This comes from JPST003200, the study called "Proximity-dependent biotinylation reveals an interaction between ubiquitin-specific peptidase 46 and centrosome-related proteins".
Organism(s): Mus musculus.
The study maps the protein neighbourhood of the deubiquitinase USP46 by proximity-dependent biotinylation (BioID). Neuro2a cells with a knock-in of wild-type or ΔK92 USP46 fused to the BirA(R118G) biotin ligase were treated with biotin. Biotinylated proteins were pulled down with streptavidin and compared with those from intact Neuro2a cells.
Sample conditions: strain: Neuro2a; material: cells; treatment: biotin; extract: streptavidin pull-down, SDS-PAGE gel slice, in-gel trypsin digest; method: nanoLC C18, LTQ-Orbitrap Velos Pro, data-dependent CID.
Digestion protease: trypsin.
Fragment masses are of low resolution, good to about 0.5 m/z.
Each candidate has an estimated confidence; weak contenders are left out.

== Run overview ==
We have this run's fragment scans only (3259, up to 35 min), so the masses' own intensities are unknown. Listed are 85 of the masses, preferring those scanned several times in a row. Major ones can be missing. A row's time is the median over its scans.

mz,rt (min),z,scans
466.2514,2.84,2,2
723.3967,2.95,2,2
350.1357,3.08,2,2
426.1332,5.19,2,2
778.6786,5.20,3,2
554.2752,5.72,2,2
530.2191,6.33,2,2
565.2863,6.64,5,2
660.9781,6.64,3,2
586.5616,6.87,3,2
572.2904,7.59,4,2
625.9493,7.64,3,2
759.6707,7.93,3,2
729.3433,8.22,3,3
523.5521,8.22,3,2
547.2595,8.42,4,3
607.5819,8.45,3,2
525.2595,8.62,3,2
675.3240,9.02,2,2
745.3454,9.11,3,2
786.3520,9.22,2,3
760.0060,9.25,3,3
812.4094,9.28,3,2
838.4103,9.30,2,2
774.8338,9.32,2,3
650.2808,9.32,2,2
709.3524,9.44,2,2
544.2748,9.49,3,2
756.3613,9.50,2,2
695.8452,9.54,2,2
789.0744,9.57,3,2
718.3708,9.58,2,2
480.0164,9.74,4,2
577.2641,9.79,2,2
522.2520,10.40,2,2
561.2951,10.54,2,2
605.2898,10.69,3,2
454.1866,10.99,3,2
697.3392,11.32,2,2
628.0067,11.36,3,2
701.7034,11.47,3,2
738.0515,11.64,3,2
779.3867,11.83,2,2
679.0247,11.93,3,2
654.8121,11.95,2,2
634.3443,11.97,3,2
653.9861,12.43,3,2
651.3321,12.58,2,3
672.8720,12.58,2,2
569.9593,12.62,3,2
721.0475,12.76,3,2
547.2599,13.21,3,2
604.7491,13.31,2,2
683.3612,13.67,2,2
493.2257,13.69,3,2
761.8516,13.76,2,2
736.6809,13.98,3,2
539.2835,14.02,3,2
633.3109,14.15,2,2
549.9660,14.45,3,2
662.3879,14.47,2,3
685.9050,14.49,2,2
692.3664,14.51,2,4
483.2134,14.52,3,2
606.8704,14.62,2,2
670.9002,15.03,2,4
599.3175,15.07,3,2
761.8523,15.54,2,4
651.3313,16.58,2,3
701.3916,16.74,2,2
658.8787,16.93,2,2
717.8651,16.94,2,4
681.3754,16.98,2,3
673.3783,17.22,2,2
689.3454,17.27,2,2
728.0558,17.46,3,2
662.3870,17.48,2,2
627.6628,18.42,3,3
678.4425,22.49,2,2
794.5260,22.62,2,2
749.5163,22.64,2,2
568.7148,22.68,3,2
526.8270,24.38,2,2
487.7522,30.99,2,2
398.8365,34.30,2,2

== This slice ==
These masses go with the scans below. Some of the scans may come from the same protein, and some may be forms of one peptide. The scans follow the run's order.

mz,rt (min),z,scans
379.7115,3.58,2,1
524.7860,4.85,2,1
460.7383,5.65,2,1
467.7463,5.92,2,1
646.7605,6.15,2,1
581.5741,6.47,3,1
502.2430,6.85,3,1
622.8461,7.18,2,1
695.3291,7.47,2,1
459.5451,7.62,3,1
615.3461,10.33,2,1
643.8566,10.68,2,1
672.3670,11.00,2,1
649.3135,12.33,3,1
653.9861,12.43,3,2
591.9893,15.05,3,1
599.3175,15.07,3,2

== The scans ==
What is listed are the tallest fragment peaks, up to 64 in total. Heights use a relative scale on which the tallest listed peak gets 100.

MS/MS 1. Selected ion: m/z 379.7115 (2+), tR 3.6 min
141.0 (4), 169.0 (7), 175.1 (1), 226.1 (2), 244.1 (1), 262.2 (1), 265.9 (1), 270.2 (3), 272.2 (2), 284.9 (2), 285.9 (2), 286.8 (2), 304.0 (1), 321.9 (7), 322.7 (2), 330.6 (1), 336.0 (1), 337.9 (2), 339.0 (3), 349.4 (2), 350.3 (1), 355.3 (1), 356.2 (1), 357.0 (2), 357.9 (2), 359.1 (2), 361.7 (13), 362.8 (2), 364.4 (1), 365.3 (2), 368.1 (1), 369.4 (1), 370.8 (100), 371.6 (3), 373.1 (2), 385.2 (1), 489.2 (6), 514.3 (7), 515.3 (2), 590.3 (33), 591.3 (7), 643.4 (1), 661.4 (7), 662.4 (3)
Fragment matches:
169.0 b2-17
370.8 precursor-18^2+
Sequence: QGTTVPR
Chance of being right: 40%
Competing matches: DKGVPSR - 10%; another sequence or form - 50%
From: Vasorin (Vasn, Q9CZT5), if the peptide is right

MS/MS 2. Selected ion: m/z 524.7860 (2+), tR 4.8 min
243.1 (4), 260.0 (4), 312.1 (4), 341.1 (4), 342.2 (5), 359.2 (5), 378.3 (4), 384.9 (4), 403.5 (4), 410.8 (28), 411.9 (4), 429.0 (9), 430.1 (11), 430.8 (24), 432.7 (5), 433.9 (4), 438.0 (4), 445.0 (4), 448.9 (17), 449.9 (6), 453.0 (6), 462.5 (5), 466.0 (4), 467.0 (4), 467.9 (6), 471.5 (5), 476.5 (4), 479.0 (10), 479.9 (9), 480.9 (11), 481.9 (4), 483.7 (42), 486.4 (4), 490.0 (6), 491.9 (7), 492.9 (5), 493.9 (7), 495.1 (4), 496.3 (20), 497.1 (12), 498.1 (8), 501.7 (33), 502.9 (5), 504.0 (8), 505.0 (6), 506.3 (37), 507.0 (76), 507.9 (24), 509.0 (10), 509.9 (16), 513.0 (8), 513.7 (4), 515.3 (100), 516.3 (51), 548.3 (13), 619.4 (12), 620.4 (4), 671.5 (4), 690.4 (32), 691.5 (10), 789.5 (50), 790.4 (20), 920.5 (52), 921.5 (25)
Fragment matches:
378.3 y3 +C(cam)AK
548.3 y5 +VA
619.4 y6 +A
690.4 y7 +A
789.5 y8 +V
920.5 y9 +M
359.2 b3 +KMV
671.5 b7
243.1 b2-17
341.1 b3-18
342.2 b3-17
515.3 precursor-18^2+
620.4 y6 M+1
691.5 y7 M+1
790.4 y8 M+1
921.5 y9 M+1
Sequence: KMVAAVAC(cam)AK
Chance of being right: 99%
From: Methylcrotonoyl-CoA carboxylase beta chain, mitochondrial (Mccc2, Q3ULD5)

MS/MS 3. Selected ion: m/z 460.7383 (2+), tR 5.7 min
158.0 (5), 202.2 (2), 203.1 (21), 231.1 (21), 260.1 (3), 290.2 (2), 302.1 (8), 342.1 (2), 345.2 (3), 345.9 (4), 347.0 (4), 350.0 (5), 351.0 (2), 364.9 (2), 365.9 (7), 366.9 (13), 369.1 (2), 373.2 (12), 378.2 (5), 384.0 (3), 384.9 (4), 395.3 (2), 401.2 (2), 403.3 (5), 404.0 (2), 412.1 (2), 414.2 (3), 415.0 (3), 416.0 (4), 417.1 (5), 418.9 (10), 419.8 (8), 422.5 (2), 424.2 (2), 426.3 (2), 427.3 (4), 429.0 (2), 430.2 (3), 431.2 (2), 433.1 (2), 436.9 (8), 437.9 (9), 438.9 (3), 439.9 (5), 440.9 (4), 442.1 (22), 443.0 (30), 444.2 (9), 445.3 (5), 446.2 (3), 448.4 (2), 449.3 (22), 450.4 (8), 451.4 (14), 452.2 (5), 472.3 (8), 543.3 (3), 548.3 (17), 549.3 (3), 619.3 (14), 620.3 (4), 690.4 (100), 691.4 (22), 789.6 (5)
Relative to scan 2, this peptide measures about 128.10 Da lighter. Recurring here: that scan's y3, y5, y6 and y7. Shifted by that mass: scan 2's b3 to 231.1 (b2 here), b7 to 543.3 (b6 here).
Fragment matches:
378.2 y3 +C(cam)AK
449.3 y4 +A
548.3 y5 +V
619.3 y6 +A
690.4 y7 +A
231.1 b2 +MV
302.1 b3 +A
373.2 b4 +A
472.3 b5 +V
543.3 b6 +A
203.1 a2
345.2 a4
450.4 y4 M+1
549.3 y5 M+1
620.3 y6 M+1
691.4 y7 M+1
Sequence: MVAAVAC(cam)AK
Chance of being right: 99%
From: Methylcrotonoyl-CoA carboxylase beta chain, mitochondrial (Mccc2, Q3ULD5)

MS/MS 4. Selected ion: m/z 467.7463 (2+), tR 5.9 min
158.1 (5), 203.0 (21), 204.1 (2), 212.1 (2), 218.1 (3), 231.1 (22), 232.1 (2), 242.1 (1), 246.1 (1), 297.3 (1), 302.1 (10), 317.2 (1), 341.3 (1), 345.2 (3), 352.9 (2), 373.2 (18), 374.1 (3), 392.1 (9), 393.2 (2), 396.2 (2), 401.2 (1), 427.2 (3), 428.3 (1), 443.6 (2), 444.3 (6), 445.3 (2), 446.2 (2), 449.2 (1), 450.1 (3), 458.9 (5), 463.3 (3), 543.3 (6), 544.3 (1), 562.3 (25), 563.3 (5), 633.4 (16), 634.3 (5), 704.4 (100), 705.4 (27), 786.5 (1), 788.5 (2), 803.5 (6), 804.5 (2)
Compared with scan 3, this peptide measures about 14.02 Da heavier. Recurring here: scan 3's b2, b3, b4 and b6. Moved by the same mass: scan 3's y3 to 392.1, y4 to 463.3, y5 to 562.3, y6 to 633.4, y7 to 704.4.
Fragment matches:
218.1 y2 +AK
392.1 y3 +C(pam)
463.3 y4 +A
562.3 y5 +V
633.4 y6 +A
704.4 y7 +A
352.9 y7^2+
803.5 y8 +V
231.1 b2 +MV
302.1 b3 +A
373.2 b4 +A
543.3 b6 +VA
203.0 a2
345.2 a4
444.3 a5
458.9 precursor-18^2+
393.2 y3 M+1
563.3 y5 M+1
634.3 y6 M+1
705.4 y7 M+1
804.5 y8 M+1
Sequence: MVAAVAC(pam)AK
Chance of being right: 90%
From: Methylcrotonoyl-CoA carboxylase beta chain, mitochondrial (Mccc2, Q3ULD5)

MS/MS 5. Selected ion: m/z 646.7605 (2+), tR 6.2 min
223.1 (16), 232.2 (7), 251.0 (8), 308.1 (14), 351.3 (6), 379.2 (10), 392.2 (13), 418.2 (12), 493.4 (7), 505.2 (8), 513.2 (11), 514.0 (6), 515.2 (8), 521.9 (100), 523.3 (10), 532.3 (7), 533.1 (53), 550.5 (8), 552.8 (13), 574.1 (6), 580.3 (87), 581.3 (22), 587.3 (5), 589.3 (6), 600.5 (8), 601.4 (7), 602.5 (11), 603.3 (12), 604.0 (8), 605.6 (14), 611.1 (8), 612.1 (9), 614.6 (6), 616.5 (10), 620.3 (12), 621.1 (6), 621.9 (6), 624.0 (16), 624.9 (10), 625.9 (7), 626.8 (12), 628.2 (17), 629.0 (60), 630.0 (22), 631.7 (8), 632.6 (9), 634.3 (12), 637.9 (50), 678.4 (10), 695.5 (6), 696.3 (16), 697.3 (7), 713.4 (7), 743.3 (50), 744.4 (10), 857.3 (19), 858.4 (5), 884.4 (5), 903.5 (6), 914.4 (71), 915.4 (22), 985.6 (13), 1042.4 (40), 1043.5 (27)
Fragment matches:
232.2 y2 +GR
392.2 y3 +C(cam)
523.3 y4 +M
580.3 y5 +G
743.3 y6 +Y
857.3 y7 +N
914.4 y8 +G
985.6 y9 +A
493.4 y9^2+
1042.4 y10 +G
521.9 y10^2+
603.3 y11^2+ +Y
251.0 b2 +SY
308.1 b3 +G
379.2 b4 +A
713.4 b7 +GNY
505.2 y4-18
418.2 b5-18
532.3 b6-18
696.3 b7-17
884.4 b9-17
223.1 a2
351.3 a4
637.9 precursor-18^2+
581.3 y5 M+1
697.3 b7-17 M+1
744.4 y6 M+1
858.4 y7 M+1
915.4 y8 M+1
1043.5 y10 M+1
Sequence: SYGAGNYGMC(cam)GR
Chance of being right: 99%
From: Methylcrotonoyl-CoA carboxylase beta chain, mitochondrial (Mccc2, Q3ULD5)

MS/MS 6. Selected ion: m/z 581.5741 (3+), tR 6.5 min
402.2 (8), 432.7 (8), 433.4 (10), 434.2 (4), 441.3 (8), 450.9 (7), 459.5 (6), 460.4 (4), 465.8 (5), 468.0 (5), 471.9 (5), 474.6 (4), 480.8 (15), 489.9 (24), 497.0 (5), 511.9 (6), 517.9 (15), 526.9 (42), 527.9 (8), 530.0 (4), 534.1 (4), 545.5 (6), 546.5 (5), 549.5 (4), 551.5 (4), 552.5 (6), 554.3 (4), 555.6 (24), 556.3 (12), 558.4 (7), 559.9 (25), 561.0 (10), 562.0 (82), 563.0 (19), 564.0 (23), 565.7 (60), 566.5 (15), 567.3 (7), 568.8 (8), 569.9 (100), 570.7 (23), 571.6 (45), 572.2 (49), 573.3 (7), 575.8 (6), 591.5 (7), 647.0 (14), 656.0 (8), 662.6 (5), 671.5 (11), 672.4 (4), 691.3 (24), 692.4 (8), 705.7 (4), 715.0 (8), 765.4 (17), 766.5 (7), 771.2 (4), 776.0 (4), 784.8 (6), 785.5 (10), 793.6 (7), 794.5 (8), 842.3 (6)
Fragment matches:
489.9 b7
Sequence: GGSSSGGAGSSSEKGGSGSGEG
Chance of being right: 30%
Competing matches: another sequence or form - 70%
From: Keratin, type II cytoskeletal 2 epidermal (Krt2, Q3TTY5) (or a close relative), a common contaminant, if the peptide is right

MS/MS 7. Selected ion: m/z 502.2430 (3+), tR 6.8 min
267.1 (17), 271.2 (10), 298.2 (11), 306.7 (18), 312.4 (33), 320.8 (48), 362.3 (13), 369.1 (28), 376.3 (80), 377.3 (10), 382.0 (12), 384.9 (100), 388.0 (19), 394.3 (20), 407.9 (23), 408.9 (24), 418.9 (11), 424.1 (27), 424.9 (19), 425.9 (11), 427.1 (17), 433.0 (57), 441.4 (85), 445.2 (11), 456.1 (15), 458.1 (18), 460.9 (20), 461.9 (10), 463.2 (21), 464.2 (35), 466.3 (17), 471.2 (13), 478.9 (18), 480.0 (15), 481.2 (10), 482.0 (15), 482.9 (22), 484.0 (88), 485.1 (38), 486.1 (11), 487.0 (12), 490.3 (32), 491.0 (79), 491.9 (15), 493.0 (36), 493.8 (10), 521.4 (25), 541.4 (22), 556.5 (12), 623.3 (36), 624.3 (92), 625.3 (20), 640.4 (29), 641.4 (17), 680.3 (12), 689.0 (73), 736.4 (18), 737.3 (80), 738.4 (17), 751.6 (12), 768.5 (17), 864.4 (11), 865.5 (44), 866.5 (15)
Fragment matches:
464.2 y3 +C(cam)Q(deam)R
624.3 y4 +C(cam)
737.3 y5 +L
865.5 y6 +Q
482.9 y7^2+ +V
556.5 y8^2+ +F
689.0 y11^2+ +GAH
394.3 b4
541.4 b5 +F
271.2 b5^2+
640.4 b6 +V
320.8 b6^2+
768.5 b7 +Q
384.9 b7^2+
441.4 b8^2+ +L
521.4 b9^2+ +C(cam)
625.3 y4 M+1
738.4 y5 M+1
866.5 y6 M+1
Sequence: KGAHFVQLC(cam)C(cam)Q(deam)R
Chance of being right: 95%
From: Methylcrotonoyl-CoA carboxylase beta chain, mitochondrial (Mccc2, Q3ULD5)

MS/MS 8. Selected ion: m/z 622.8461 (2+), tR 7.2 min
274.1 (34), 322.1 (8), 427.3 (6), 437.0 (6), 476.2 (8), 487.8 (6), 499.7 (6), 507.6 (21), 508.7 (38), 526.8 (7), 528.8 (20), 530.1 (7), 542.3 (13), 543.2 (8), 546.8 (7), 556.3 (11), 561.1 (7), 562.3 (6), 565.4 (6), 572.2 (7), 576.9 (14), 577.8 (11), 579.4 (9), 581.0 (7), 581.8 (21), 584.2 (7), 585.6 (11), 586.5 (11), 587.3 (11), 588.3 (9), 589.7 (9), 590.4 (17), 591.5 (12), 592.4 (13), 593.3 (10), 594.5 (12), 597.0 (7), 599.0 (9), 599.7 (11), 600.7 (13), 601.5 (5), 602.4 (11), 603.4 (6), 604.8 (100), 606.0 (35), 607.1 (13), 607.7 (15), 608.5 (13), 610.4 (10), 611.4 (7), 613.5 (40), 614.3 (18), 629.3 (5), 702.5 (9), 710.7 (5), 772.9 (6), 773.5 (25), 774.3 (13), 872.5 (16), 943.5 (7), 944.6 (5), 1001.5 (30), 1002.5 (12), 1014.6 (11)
Against scan 3, this peptide measures about 324.22 Da heavier. Moved by the same mass: that scan's y3 to 702.5 (y6 here), y4 to 773.5 (y7 here), y5 to 872.5 (y8 here), y6 to 943.5 (y9 here), y7 to 1014.6 (y10 here).
Fragment matches:
542.3 y5
702.5 y6 +C(cam)
773.5 y7 +A
872.5 y8 +V
943.5 y9 +A
1014.6 y10 +A
1001.5 b10
274.1 a3
613.5 precursor-18^2+
944.6 y9 M+1
1002.5 b10 M+1
Sequence: MVAAVAC(cam)AKVPK
Chance of being right: 99%
From: Methylcrotonoyl-CoA carboxylase beta chain, mitochondrial (Mccc2, Q3ULD5)

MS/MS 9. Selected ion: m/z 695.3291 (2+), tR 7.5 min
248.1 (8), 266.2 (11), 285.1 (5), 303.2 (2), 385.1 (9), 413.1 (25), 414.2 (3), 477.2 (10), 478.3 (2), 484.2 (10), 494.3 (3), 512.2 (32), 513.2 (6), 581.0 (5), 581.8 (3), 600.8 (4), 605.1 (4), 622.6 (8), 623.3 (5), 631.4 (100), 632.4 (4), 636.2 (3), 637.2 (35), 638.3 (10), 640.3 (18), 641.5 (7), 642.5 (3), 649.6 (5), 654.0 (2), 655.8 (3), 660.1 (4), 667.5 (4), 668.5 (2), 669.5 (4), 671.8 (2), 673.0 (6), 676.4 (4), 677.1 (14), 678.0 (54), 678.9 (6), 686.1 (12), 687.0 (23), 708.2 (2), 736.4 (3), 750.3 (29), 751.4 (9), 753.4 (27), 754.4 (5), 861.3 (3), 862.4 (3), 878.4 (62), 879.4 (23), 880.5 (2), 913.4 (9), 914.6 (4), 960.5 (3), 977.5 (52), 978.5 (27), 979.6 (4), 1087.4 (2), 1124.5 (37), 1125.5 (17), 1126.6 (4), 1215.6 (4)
Fragment matches:
303.2 y2 +QR
477.2 y3 +C(pam)
637.2 y4 +C(cam)
750.3 y5 +L
878.4 y6 +Q
977.5 y7 +V
1124.5 y8 +F
631.4 y9^2+ +H
266.2 b3 +GAH
413.1 b4 +F
512.2 b5 +V
640.3 b6 +Q
753.4 b7 +L
913.4 b8 +C(cam)
1087.4 b9 +C(pam)
1215.6 b10 +Q
285.1 y2-18
861.3 y6-17
960.5 y7-17
248.1 b3-18
494.3 b5-18
623.3 b6-17
736.4 b7-17
385.1 a4
484.2 a5
686.1 precursor-18^2+
414.2 b4 M+1
478.3 y3 M+1
513.2 b5 M+1
638.3 y4 M+1
641.5 b6 M+1
751.4 y5 M+1
754.4 b7 M+1
879.4 y6 M+1
914.6 b8 M+1
978.5 y7 M+1
1125.5 y8 M+1
Sequence: GAHFVQLC(cam)C(pam)QR
Chance of being right: 90%
From: Methylcrotonoyl-CoA carboxylase beta chain, mitochondrial (Mccc2, Q3ULD5)

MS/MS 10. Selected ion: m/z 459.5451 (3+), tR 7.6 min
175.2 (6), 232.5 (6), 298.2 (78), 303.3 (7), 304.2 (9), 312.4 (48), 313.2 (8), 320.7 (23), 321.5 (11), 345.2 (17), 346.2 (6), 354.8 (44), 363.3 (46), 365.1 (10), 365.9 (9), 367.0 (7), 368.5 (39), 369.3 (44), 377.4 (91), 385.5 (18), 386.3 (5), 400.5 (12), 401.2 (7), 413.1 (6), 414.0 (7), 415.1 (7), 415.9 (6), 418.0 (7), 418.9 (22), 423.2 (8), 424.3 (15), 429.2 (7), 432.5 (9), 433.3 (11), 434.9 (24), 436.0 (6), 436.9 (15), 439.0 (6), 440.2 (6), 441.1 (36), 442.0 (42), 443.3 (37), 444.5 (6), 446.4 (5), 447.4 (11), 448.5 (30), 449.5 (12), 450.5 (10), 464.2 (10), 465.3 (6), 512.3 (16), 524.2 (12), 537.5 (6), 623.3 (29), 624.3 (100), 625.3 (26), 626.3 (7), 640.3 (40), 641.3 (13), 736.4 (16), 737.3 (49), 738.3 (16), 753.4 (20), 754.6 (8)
Against scan 7, the neutral mass is about 128.09 Da lighter. The peaks in common include that scan's y3, y4 and y5. Shifted by that mass, divided by the ion's charge: that scan's b6 to 512.3 (b5 here), b7 to 640.3 (b6 here), b7^2+ to 320.7 (b6^2+ here), b8^2+ to 377.4 (b7^2+ here).
Fragment matches:
175.2 y1 +R
304.2 y2 +Q(deam)
464.2 y3 +C(cam)
624.3 y4 +C(cam)
737.3 y5 +L
369.3 y5^2+
433.3 y6^2+ +Q
512.3 b5
640.3 b6 +Q
320.7 b6^2+
753.4 b7 +L
377.4 b7^2+
537.5 b9^2+ +C(cam)C(cam)
625.3 y4 M+1
641.3 b6 M+1
738.3 y5 M+1
754.6 b7 M+1
Sequence: GAHFVQLC(cam)C(cam)Q(deam)R
Chance of being right: 99%
From: Methylcrotonoyl-CoA carboxylase beta chain, mitochondrial (Mccc2, Q3ULD5)

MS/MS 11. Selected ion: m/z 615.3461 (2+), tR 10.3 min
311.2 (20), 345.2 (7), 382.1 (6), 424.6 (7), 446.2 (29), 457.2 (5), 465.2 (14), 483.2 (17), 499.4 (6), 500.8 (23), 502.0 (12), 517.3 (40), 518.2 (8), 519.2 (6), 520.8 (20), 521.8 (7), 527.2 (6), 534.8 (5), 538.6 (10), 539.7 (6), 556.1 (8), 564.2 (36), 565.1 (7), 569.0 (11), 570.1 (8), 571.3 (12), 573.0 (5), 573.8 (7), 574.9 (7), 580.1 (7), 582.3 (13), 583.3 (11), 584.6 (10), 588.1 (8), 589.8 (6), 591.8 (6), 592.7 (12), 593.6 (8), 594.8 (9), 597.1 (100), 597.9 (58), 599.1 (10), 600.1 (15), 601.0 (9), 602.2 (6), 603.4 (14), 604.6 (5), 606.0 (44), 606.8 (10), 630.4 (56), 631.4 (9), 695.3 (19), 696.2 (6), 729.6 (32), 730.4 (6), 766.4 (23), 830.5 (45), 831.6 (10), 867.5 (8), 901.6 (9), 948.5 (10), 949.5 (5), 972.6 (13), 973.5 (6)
Fragment matches:
345.2 y3 +VAR
446.2 y4 +T
517.3 y5 +A
630.4 y6 +L
729.6 y7 +V
830.5 y8 +T
901.6 y9 +A
972.6 y10 +A
499.4 y5-18
311.2 b3-18
382.1 b4-18
483.2 b5-18
582.3 b6-18
695.3 b7-18
766.4 b8-18
867.5 b9-18
606.0 precursor-18^2+
518.2 y5 M+1
631.4 y6 M+1
730.4 y7 M+1
831.6 y8 M+1
973.5 y10 M+1
Sequence: EQAATVLATVAR
Chance of being right: 99%
From: Methylcrotonoyl-CoA carboxylase beta chain, mitochondrial (Mccc2, Q3ULD5)

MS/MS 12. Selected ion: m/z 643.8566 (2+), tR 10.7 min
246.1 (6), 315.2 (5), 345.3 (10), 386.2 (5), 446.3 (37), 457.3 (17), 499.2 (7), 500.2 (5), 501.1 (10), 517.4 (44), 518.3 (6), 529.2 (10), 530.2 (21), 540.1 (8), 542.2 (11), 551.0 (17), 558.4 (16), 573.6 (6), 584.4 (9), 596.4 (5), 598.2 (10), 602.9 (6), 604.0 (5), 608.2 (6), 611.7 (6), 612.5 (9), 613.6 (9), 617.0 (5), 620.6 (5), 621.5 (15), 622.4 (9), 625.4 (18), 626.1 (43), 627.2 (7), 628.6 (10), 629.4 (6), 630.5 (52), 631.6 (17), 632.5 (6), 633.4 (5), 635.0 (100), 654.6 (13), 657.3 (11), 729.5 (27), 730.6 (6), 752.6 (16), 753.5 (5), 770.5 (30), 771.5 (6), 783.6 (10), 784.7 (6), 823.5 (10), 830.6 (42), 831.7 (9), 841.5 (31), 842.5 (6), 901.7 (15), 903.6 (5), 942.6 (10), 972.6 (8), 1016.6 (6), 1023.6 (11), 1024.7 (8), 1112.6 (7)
Against scan 11, the neutral mass is about 57.02 Da heavier. Shared peaks include scan 11's y3, y4, y5, y6, y7, y8, y9 and y10.
Fragment matches:
246.1 y2 +AR
345.3 y3 +V
446.3 y4 +T
517.4 y5 +A
630.5 y6 +L
729.5 y7 +V
830.6 y8 +T
901.7 y9 +A
972.6 y10 +A
551.0 y11^2+ +Q
315.2 b3 +GEQ
386.2 b4 +A
457.3 b5 +A
558.4 b6 +T
657.3 b7 +V
770.5 b8 +L
841.5 b9 +A
942.6 b10 +T
1112.6 b12 +VA
612.5 y6-18
823.5 b9-18
1023.6 b11-18
635.0 precursor-18^2+
518.3 y5 M+1
631.6 y6 M+1
730.6 y7 M+1
771.5 b8 M+1
831.7 y8 M+1
842.5 b9 M+1
Sequence: GEQAATVLATVAR
Chance of being right: 99%
From: Methylcrotonoyl-CoA carboxylase beta chain, mitochondrial (Mccc2, Q3ULD5)

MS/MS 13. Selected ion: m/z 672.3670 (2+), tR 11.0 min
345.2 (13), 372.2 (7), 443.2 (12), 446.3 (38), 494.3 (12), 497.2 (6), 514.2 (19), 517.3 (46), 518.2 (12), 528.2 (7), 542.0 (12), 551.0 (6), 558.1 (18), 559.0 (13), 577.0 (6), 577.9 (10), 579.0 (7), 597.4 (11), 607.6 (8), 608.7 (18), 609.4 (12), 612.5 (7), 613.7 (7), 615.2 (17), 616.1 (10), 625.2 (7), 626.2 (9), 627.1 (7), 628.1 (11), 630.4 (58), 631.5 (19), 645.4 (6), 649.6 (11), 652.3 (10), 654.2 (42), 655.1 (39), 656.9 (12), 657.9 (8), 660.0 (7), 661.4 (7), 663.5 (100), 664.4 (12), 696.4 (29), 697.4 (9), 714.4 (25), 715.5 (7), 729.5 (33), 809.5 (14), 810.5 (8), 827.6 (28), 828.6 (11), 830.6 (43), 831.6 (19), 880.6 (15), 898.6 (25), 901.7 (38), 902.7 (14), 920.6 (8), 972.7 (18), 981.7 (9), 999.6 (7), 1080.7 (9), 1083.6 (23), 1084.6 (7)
Relative to scan 12, this peptide measures about 57.02 Da heavier. The peaks in common include that scan's y4, y5, y6, y7, y8, y9, y10 and y11^2+. Moved by the same mass: that scan's b3 to 372.2 (b4 here), b4 to 443.2 (b5 here), b5 to 514.2 (b6 here), b7 to 714.4 (b8 here), b8 to 827.6 (b9 here).
Fragment matches:
345.2 y3 +VAR
446.3 y4 +T
517.3 y5 +A
630.4 y6 +L
729.5 y7 +V
830.6 y8 +T
901.7 y9 +A
972.7 y10 +A
551.0 y11^2+ +Q
372.2 b4
443.2 b5 +A
514.2 b6 +A
714.4 b8 +TV
827.6 b9 +L
898.6 b10 +A
999.6 b11 +T
612.5 y6-18
497.2 b6-17
597.4 b7-18
696.4 b8-18
809.5 b9-18
880.6 b10-18
1080.7 b12-18
663.5 precursor-18^2+
518.2 y5 M+1
631.5 y6 M+1
697.4 b8-18 M+1
715.5 b8 M+1
828.6 b9 M+1
831.6 y8 M+1
902.7 y9 M+1
Sequence: GGEQAATVLATVAR
Chance of being right: 99%
From: Methylcrotonoyl-CoA carboxylase beta chain, mitochondrial (Mccc2, Q3ULD5)

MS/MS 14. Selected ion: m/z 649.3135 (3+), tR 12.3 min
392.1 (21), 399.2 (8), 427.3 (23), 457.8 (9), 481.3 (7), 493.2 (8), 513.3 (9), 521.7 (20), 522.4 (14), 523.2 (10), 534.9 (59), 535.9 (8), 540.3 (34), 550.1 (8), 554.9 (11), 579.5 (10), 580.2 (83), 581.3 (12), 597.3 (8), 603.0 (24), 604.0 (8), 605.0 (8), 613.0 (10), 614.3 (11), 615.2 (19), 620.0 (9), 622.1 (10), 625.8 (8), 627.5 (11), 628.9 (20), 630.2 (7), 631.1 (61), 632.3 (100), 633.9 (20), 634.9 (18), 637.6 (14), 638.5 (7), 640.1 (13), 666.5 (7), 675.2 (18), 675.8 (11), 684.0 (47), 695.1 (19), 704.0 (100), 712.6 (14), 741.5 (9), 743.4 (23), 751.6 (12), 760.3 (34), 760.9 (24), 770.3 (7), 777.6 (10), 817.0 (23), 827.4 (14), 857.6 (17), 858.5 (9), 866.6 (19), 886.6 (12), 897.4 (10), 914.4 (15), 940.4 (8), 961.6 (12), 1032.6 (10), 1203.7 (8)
Against scan 5, this peptide measures about 653.41 Da heavier. Recurring here: scan 5's y3, y5, y6, y8, y9^2+ and y10^2+. Shifted by that mass: scan 5's b3 to 961.6 (b10 here), b4 to 1032.6 (b11 here).
Fragment matches:
392.1 y3 +C(cam)GR
580.2 y5 +GM
743.4 y6 +Y
914.4 y8 +GN
457.8 y8^2+
493.2 y9^2+ +A
521.7 y10^2+ +G
704.0 y14^2+
760.3 y15^2+ +I
817.0 y16^2+ +I
866.6 y17^2+ +V
427.3 b4
540.3 b5 +I
597.3 b6 +G
741.5 b8 +GS
961.6 b10 +YG
481.3 b10^2+
1032.6 b11 +A
1203.7 b13 +GN
684.0 b14^2+ +Y
712.6 b15^2+ +G
666.5 y13-18^2+
399.2 a4
675.2 y13^2+ or b14-18^2+
886.6 b18^2+ or b9-18
581.3 y5 M+1
Sequence: ITVIIGGSYGAGNYGMC(cam)GR
Chance of being right: 99%
From: Methylcrotonoyl-CoA carboxylase beta chain, mitochondrial (Mccc2, Q3ULD5)

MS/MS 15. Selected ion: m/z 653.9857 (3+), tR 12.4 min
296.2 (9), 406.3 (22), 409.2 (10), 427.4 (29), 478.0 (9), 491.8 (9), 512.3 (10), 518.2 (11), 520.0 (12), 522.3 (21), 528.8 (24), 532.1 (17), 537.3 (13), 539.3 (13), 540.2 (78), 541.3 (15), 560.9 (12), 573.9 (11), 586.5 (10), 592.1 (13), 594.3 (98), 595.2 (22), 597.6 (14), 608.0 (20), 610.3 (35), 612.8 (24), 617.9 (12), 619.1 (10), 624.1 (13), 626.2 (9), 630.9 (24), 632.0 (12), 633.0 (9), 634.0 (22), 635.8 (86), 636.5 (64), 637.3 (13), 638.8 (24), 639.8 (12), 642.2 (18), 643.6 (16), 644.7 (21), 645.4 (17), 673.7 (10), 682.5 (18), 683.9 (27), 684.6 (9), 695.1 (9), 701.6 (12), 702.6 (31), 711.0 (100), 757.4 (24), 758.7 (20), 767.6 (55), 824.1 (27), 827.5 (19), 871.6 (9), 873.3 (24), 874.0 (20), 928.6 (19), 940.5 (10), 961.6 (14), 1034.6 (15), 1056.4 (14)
Compared with scan 14, the neutral mass is about 14.02 Da heavier. The peaks in common include scan 14's b4, b10 and b14^2+. Moved by the same mass, divided by the ion's charge: that scan's y3 to 406.3, y5 to 594.3, y6 to 757.4, y8 to 928.6, y10^2+ to 528.8.
Fragment matches:
406.3 y3 +C(pam)GR
537.3 y4 +M
594.3 y5 +G
757.4 y6 +Y
928.6 y8 +GN
1056.4 y10 +GA
528.8 y10^2+
610.3 y11^2+ +Y
682.5 y13^2+ +GS
711.0 y14^2+ +G
767.6 y15^2+ +I
824.1 y16^2+ +I
427.4 b4
961.6 b10
683.9 b14^2+
636.5 b7-18
595.2 y5 M+1
637.3 b7-18 M+1
Sequence: ITVIIGGSYGAGNYGMC(pam)GR
Chance of being right: 70%
Competing matches: another sequence or form - 30%
From: Methylcrotonoyl-CoA carboxylase beta chain, mitochondrial (Mccc2, Q3ULD5), if the peptide is right

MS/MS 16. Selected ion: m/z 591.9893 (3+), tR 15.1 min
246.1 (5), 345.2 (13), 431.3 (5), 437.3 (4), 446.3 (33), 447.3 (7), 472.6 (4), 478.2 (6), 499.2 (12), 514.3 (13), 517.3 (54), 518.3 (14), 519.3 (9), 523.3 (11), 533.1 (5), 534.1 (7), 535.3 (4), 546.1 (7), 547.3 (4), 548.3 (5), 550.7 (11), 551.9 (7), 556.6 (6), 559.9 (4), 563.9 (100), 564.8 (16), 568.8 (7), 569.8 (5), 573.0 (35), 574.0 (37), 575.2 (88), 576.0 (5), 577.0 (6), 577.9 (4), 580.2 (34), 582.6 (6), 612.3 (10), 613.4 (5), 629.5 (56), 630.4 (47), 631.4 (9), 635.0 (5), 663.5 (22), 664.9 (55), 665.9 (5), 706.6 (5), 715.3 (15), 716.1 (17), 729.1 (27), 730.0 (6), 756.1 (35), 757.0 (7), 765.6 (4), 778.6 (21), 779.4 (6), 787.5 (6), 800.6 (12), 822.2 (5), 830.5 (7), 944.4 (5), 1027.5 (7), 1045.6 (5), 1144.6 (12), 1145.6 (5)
Against scan 13, the neutral mass is about 430.23 Da heavier. Recurring here: scan 13's y3, y4, y5, y6, y8 and y11^2+. Moved by the same mass: that scan's b6 to 944.4 (b10 here), b8 to 1144.6 (b12 here).
Fragment matches:
246.1 y2 +AR
345.2 y3 +V
446.3 y4 +T
517.3 y5 +A
630.4 y6 +L
830.5 y8 +TV
550.7 y11^2+ +QAA
787.5 y16^2+
431.3 b4
437.3 b9^2+
944.4 b10 +A
1045.6 b11 +T
523.3 b11^2+
1144.6 b12 +V
573.0 b12^2+
629.5 b13^2+ +L
664.9 b14^2+ +A
715.3 b15^2+ +T
800.6 b17^2+ +VA
612.3 y6-18
663.5 y14-18^2+
778.6 y16-18^2+
1027.5 b11-18
514.3 b11-18^2+
563.9 b12-18^2+
756.1 b16-18^2+
447.3 y4 M+1
518.3 y5 M+1
631.4 y6 M+1
1145.6 b12 M+1
Sequence: ISVMGGEQAATVLATVAR
Chance of being right: 99%
From: Methylcrotonoyl-CoA carboxylase beta chain, mitochondrial (Mccc2, Q3ULD5)

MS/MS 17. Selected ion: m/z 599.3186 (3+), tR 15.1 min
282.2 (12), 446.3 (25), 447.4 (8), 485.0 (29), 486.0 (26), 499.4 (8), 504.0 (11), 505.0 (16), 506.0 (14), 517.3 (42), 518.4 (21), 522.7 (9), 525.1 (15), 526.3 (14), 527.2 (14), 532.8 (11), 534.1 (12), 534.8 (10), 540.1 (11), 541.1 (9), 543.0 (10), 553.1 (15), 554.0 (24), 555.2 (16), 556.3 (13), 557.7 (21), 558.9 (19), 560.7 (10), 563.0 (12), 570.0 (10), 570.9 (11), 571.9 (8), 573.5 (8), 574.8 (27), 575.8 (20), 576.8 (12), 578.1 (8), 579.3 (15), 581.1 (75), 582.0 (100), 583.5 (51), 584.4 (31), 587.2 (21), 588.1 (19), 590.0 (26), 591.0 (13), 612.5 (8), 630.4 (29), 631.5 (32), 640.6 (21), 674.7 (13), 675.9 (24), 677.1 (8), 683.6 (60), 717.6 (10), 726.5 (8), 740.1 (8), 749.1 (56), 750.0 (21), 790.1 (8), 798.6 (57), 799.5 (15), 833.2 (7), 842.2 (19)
Fragment matches:
446.3 y4
517.3 y5 +A
630.4 y6 +L
683.6 y14^2+
749.1 y15^2+ +M
798.6 y16^2+ +V
842.2 y17^2+ +S
583.5 b12^2+
640.6 b13^2+ +L
675.9 b14^2+ +A
726.5 b15^2+ +T
612.5 y6-18
833.2 y17-18^2+
282.2 b3-18
527.2 b6-18
631.5 b13-18^2+
447.4 y4 M+1
Sequence: ISVMGGEQAATVLATVAR plus a sodium ion in place of a proton (+21.982 Da), site not determined
Chance of being right: 40%
Competing matches: another sequence or form - 60%
From: Methylcrotonoyl-CoA carboxylase beta chain, mitochondrial (Mccc2, Q3ULD5), if the peptide is right

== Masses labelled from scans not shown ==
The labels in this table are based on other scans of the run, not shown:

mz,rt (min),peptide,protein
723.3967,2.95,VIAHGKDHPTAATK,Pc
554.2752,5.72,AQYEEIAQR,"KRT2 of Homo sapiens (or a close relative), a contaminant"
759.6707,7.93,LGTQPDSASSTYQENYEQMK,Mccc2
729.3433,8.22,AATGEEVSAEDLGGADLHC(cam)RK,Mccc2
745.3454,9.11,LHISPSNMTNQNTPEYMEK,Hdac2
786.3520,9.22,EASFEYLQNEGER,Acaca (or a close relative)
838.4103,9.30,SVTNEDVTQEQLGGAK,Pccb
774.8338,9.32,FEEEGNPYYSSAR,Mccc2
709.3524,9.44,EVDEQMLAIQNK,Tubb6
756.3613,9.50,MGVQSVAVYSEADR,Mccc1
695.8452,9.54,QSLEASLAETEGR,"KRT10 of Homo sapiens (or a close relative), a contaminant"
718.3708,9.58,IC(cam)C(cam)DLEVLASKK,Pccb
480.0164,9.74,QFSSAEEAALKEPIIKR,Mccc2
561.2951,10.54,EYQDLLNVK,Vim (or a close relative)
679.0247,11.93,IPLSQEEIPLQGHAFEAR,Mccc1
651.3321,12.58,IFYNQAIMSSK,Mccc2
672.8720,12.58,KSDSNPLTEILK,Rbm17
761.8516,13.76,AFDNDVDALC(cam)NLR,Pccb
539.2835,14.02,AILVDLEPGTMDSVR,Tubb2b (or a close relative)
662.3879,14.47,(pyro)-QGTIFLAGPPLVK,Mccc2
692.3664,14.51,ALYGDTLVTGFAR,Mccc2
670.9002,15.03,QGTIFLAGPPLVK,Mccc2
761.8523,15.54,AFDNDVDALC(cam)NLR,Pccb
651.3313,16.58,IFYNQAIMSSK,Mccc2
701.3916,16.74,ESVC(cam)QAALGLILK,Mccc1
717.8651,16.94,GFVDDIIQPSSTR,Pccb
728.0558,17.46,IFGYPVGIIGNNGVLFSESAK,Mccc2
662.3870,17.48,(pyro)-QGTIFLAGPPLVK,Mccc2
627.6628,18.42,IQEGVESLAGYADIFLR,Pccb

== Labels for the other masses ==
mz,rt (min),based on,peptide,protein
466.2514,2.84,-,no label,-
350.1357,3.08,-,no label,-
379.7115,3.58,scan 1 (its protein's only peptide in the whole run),QGTTVPR (only a guess),"Vasn, if the peptide is right (rests on one peptide)"
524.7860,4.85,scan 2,KMVAAVAC(cam)AK,Mccc2
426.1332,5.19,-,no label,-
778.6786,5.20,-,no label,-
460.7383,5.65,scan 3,MVAAVAC(cam)AK,Mccc2
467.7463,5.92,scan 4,MVAAVAC(pam)AK,Mccc2
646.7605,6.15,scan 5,SYGAGNYGMC(cam)GR,Mccc2
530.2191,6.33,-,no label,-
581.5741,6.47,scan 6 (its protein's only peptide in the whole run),GGSSSGGAGSSSEKGGSGSGEG (only a guess),"Krt2 (or a close relative), a contaminant, if the peptide is right (rests on one peptide)"
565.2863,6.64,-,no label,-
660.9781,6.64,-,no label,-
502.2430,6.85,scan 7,KGAHFVQLC(cam)C(cam)Q(deam)R,Mccc2
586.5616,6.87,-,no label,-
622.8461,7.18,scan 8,MVAAVAC(cam)AKVPK,Mccc2
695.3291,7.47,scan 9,GAHFVQLC(cam)C(pam)QR,Mccc2
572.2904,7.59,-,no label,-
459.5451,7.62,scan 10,GAHFVQLC(cam)C(cam)Q(deam)R,Mccc2
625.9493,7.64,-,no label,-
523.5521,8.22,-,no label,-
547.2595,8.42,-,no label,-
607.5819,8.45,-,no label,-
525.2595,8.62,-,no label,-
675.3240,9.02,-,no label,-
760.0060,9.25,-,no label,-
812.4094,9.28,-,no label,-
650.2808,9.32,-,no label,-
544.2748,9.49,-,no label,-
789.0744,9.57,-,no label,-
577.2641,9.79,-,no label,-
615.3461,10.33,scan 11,EQAATVLATVAR,Mccc2
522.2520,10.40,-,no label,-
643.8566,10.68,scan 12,GEQAATVLATVAR,Mccc2
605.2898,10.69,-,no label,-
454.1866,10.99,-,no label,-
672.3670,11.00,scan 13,GGEQAATVLATVAR,Mccc2
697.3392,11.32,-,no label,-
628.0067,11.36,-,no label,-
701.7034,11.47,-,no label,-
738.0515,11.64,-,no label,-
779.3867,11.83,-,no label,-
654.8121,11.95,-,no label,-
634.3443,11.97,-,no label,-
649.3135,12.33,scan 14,ITVIIGGSYGAGNYGMC(cam)GR,Mccc2
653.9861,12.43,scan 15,ITVIIGGSYGAGNYGMC(pam)GR (uncertain),"Mccc2, if the peptide is right"
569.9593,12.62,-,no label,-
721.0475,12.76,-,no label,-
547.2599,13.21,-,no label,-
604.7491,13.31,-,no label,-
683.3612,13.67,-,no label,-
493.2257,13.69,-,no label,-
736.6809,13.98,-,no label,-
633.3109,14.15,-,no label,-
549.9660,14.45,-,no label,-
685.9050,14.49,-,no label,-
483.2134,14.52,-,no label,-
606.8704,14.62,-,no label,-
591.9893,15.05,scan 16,ISVMGGEQAATVLATVAR,Mccc2
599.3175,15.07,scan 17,"ISVMGGEQAATVLATVAR and a sodium ion in place of a proton (+21.982 Da), position not fixed by the fragments (only a guess)","Mccc2, if the peptide is right"
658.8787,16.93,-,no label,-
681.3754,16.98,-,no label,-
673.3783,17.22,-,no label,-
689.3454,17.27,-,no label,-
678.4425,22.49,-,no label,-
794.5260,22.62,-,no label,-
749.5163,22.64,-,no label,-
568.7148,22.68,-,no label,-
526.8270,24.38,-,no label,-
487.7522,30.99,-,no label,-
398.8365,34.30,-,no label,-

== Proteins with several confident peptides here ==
- Scans 2, 3, 4, 5, 7, 8, 9, 10, 11, 12, 13, 14 and 16: 11 peptides of Methylcrotonoyl-CoA carboxylase beta chain, mitochondrial (Mccc2, Q3ULD5). These scans cover residues 383-394, 424-455 and 470-487 of its 563 residues. Scans 15 and 17 may belong here too.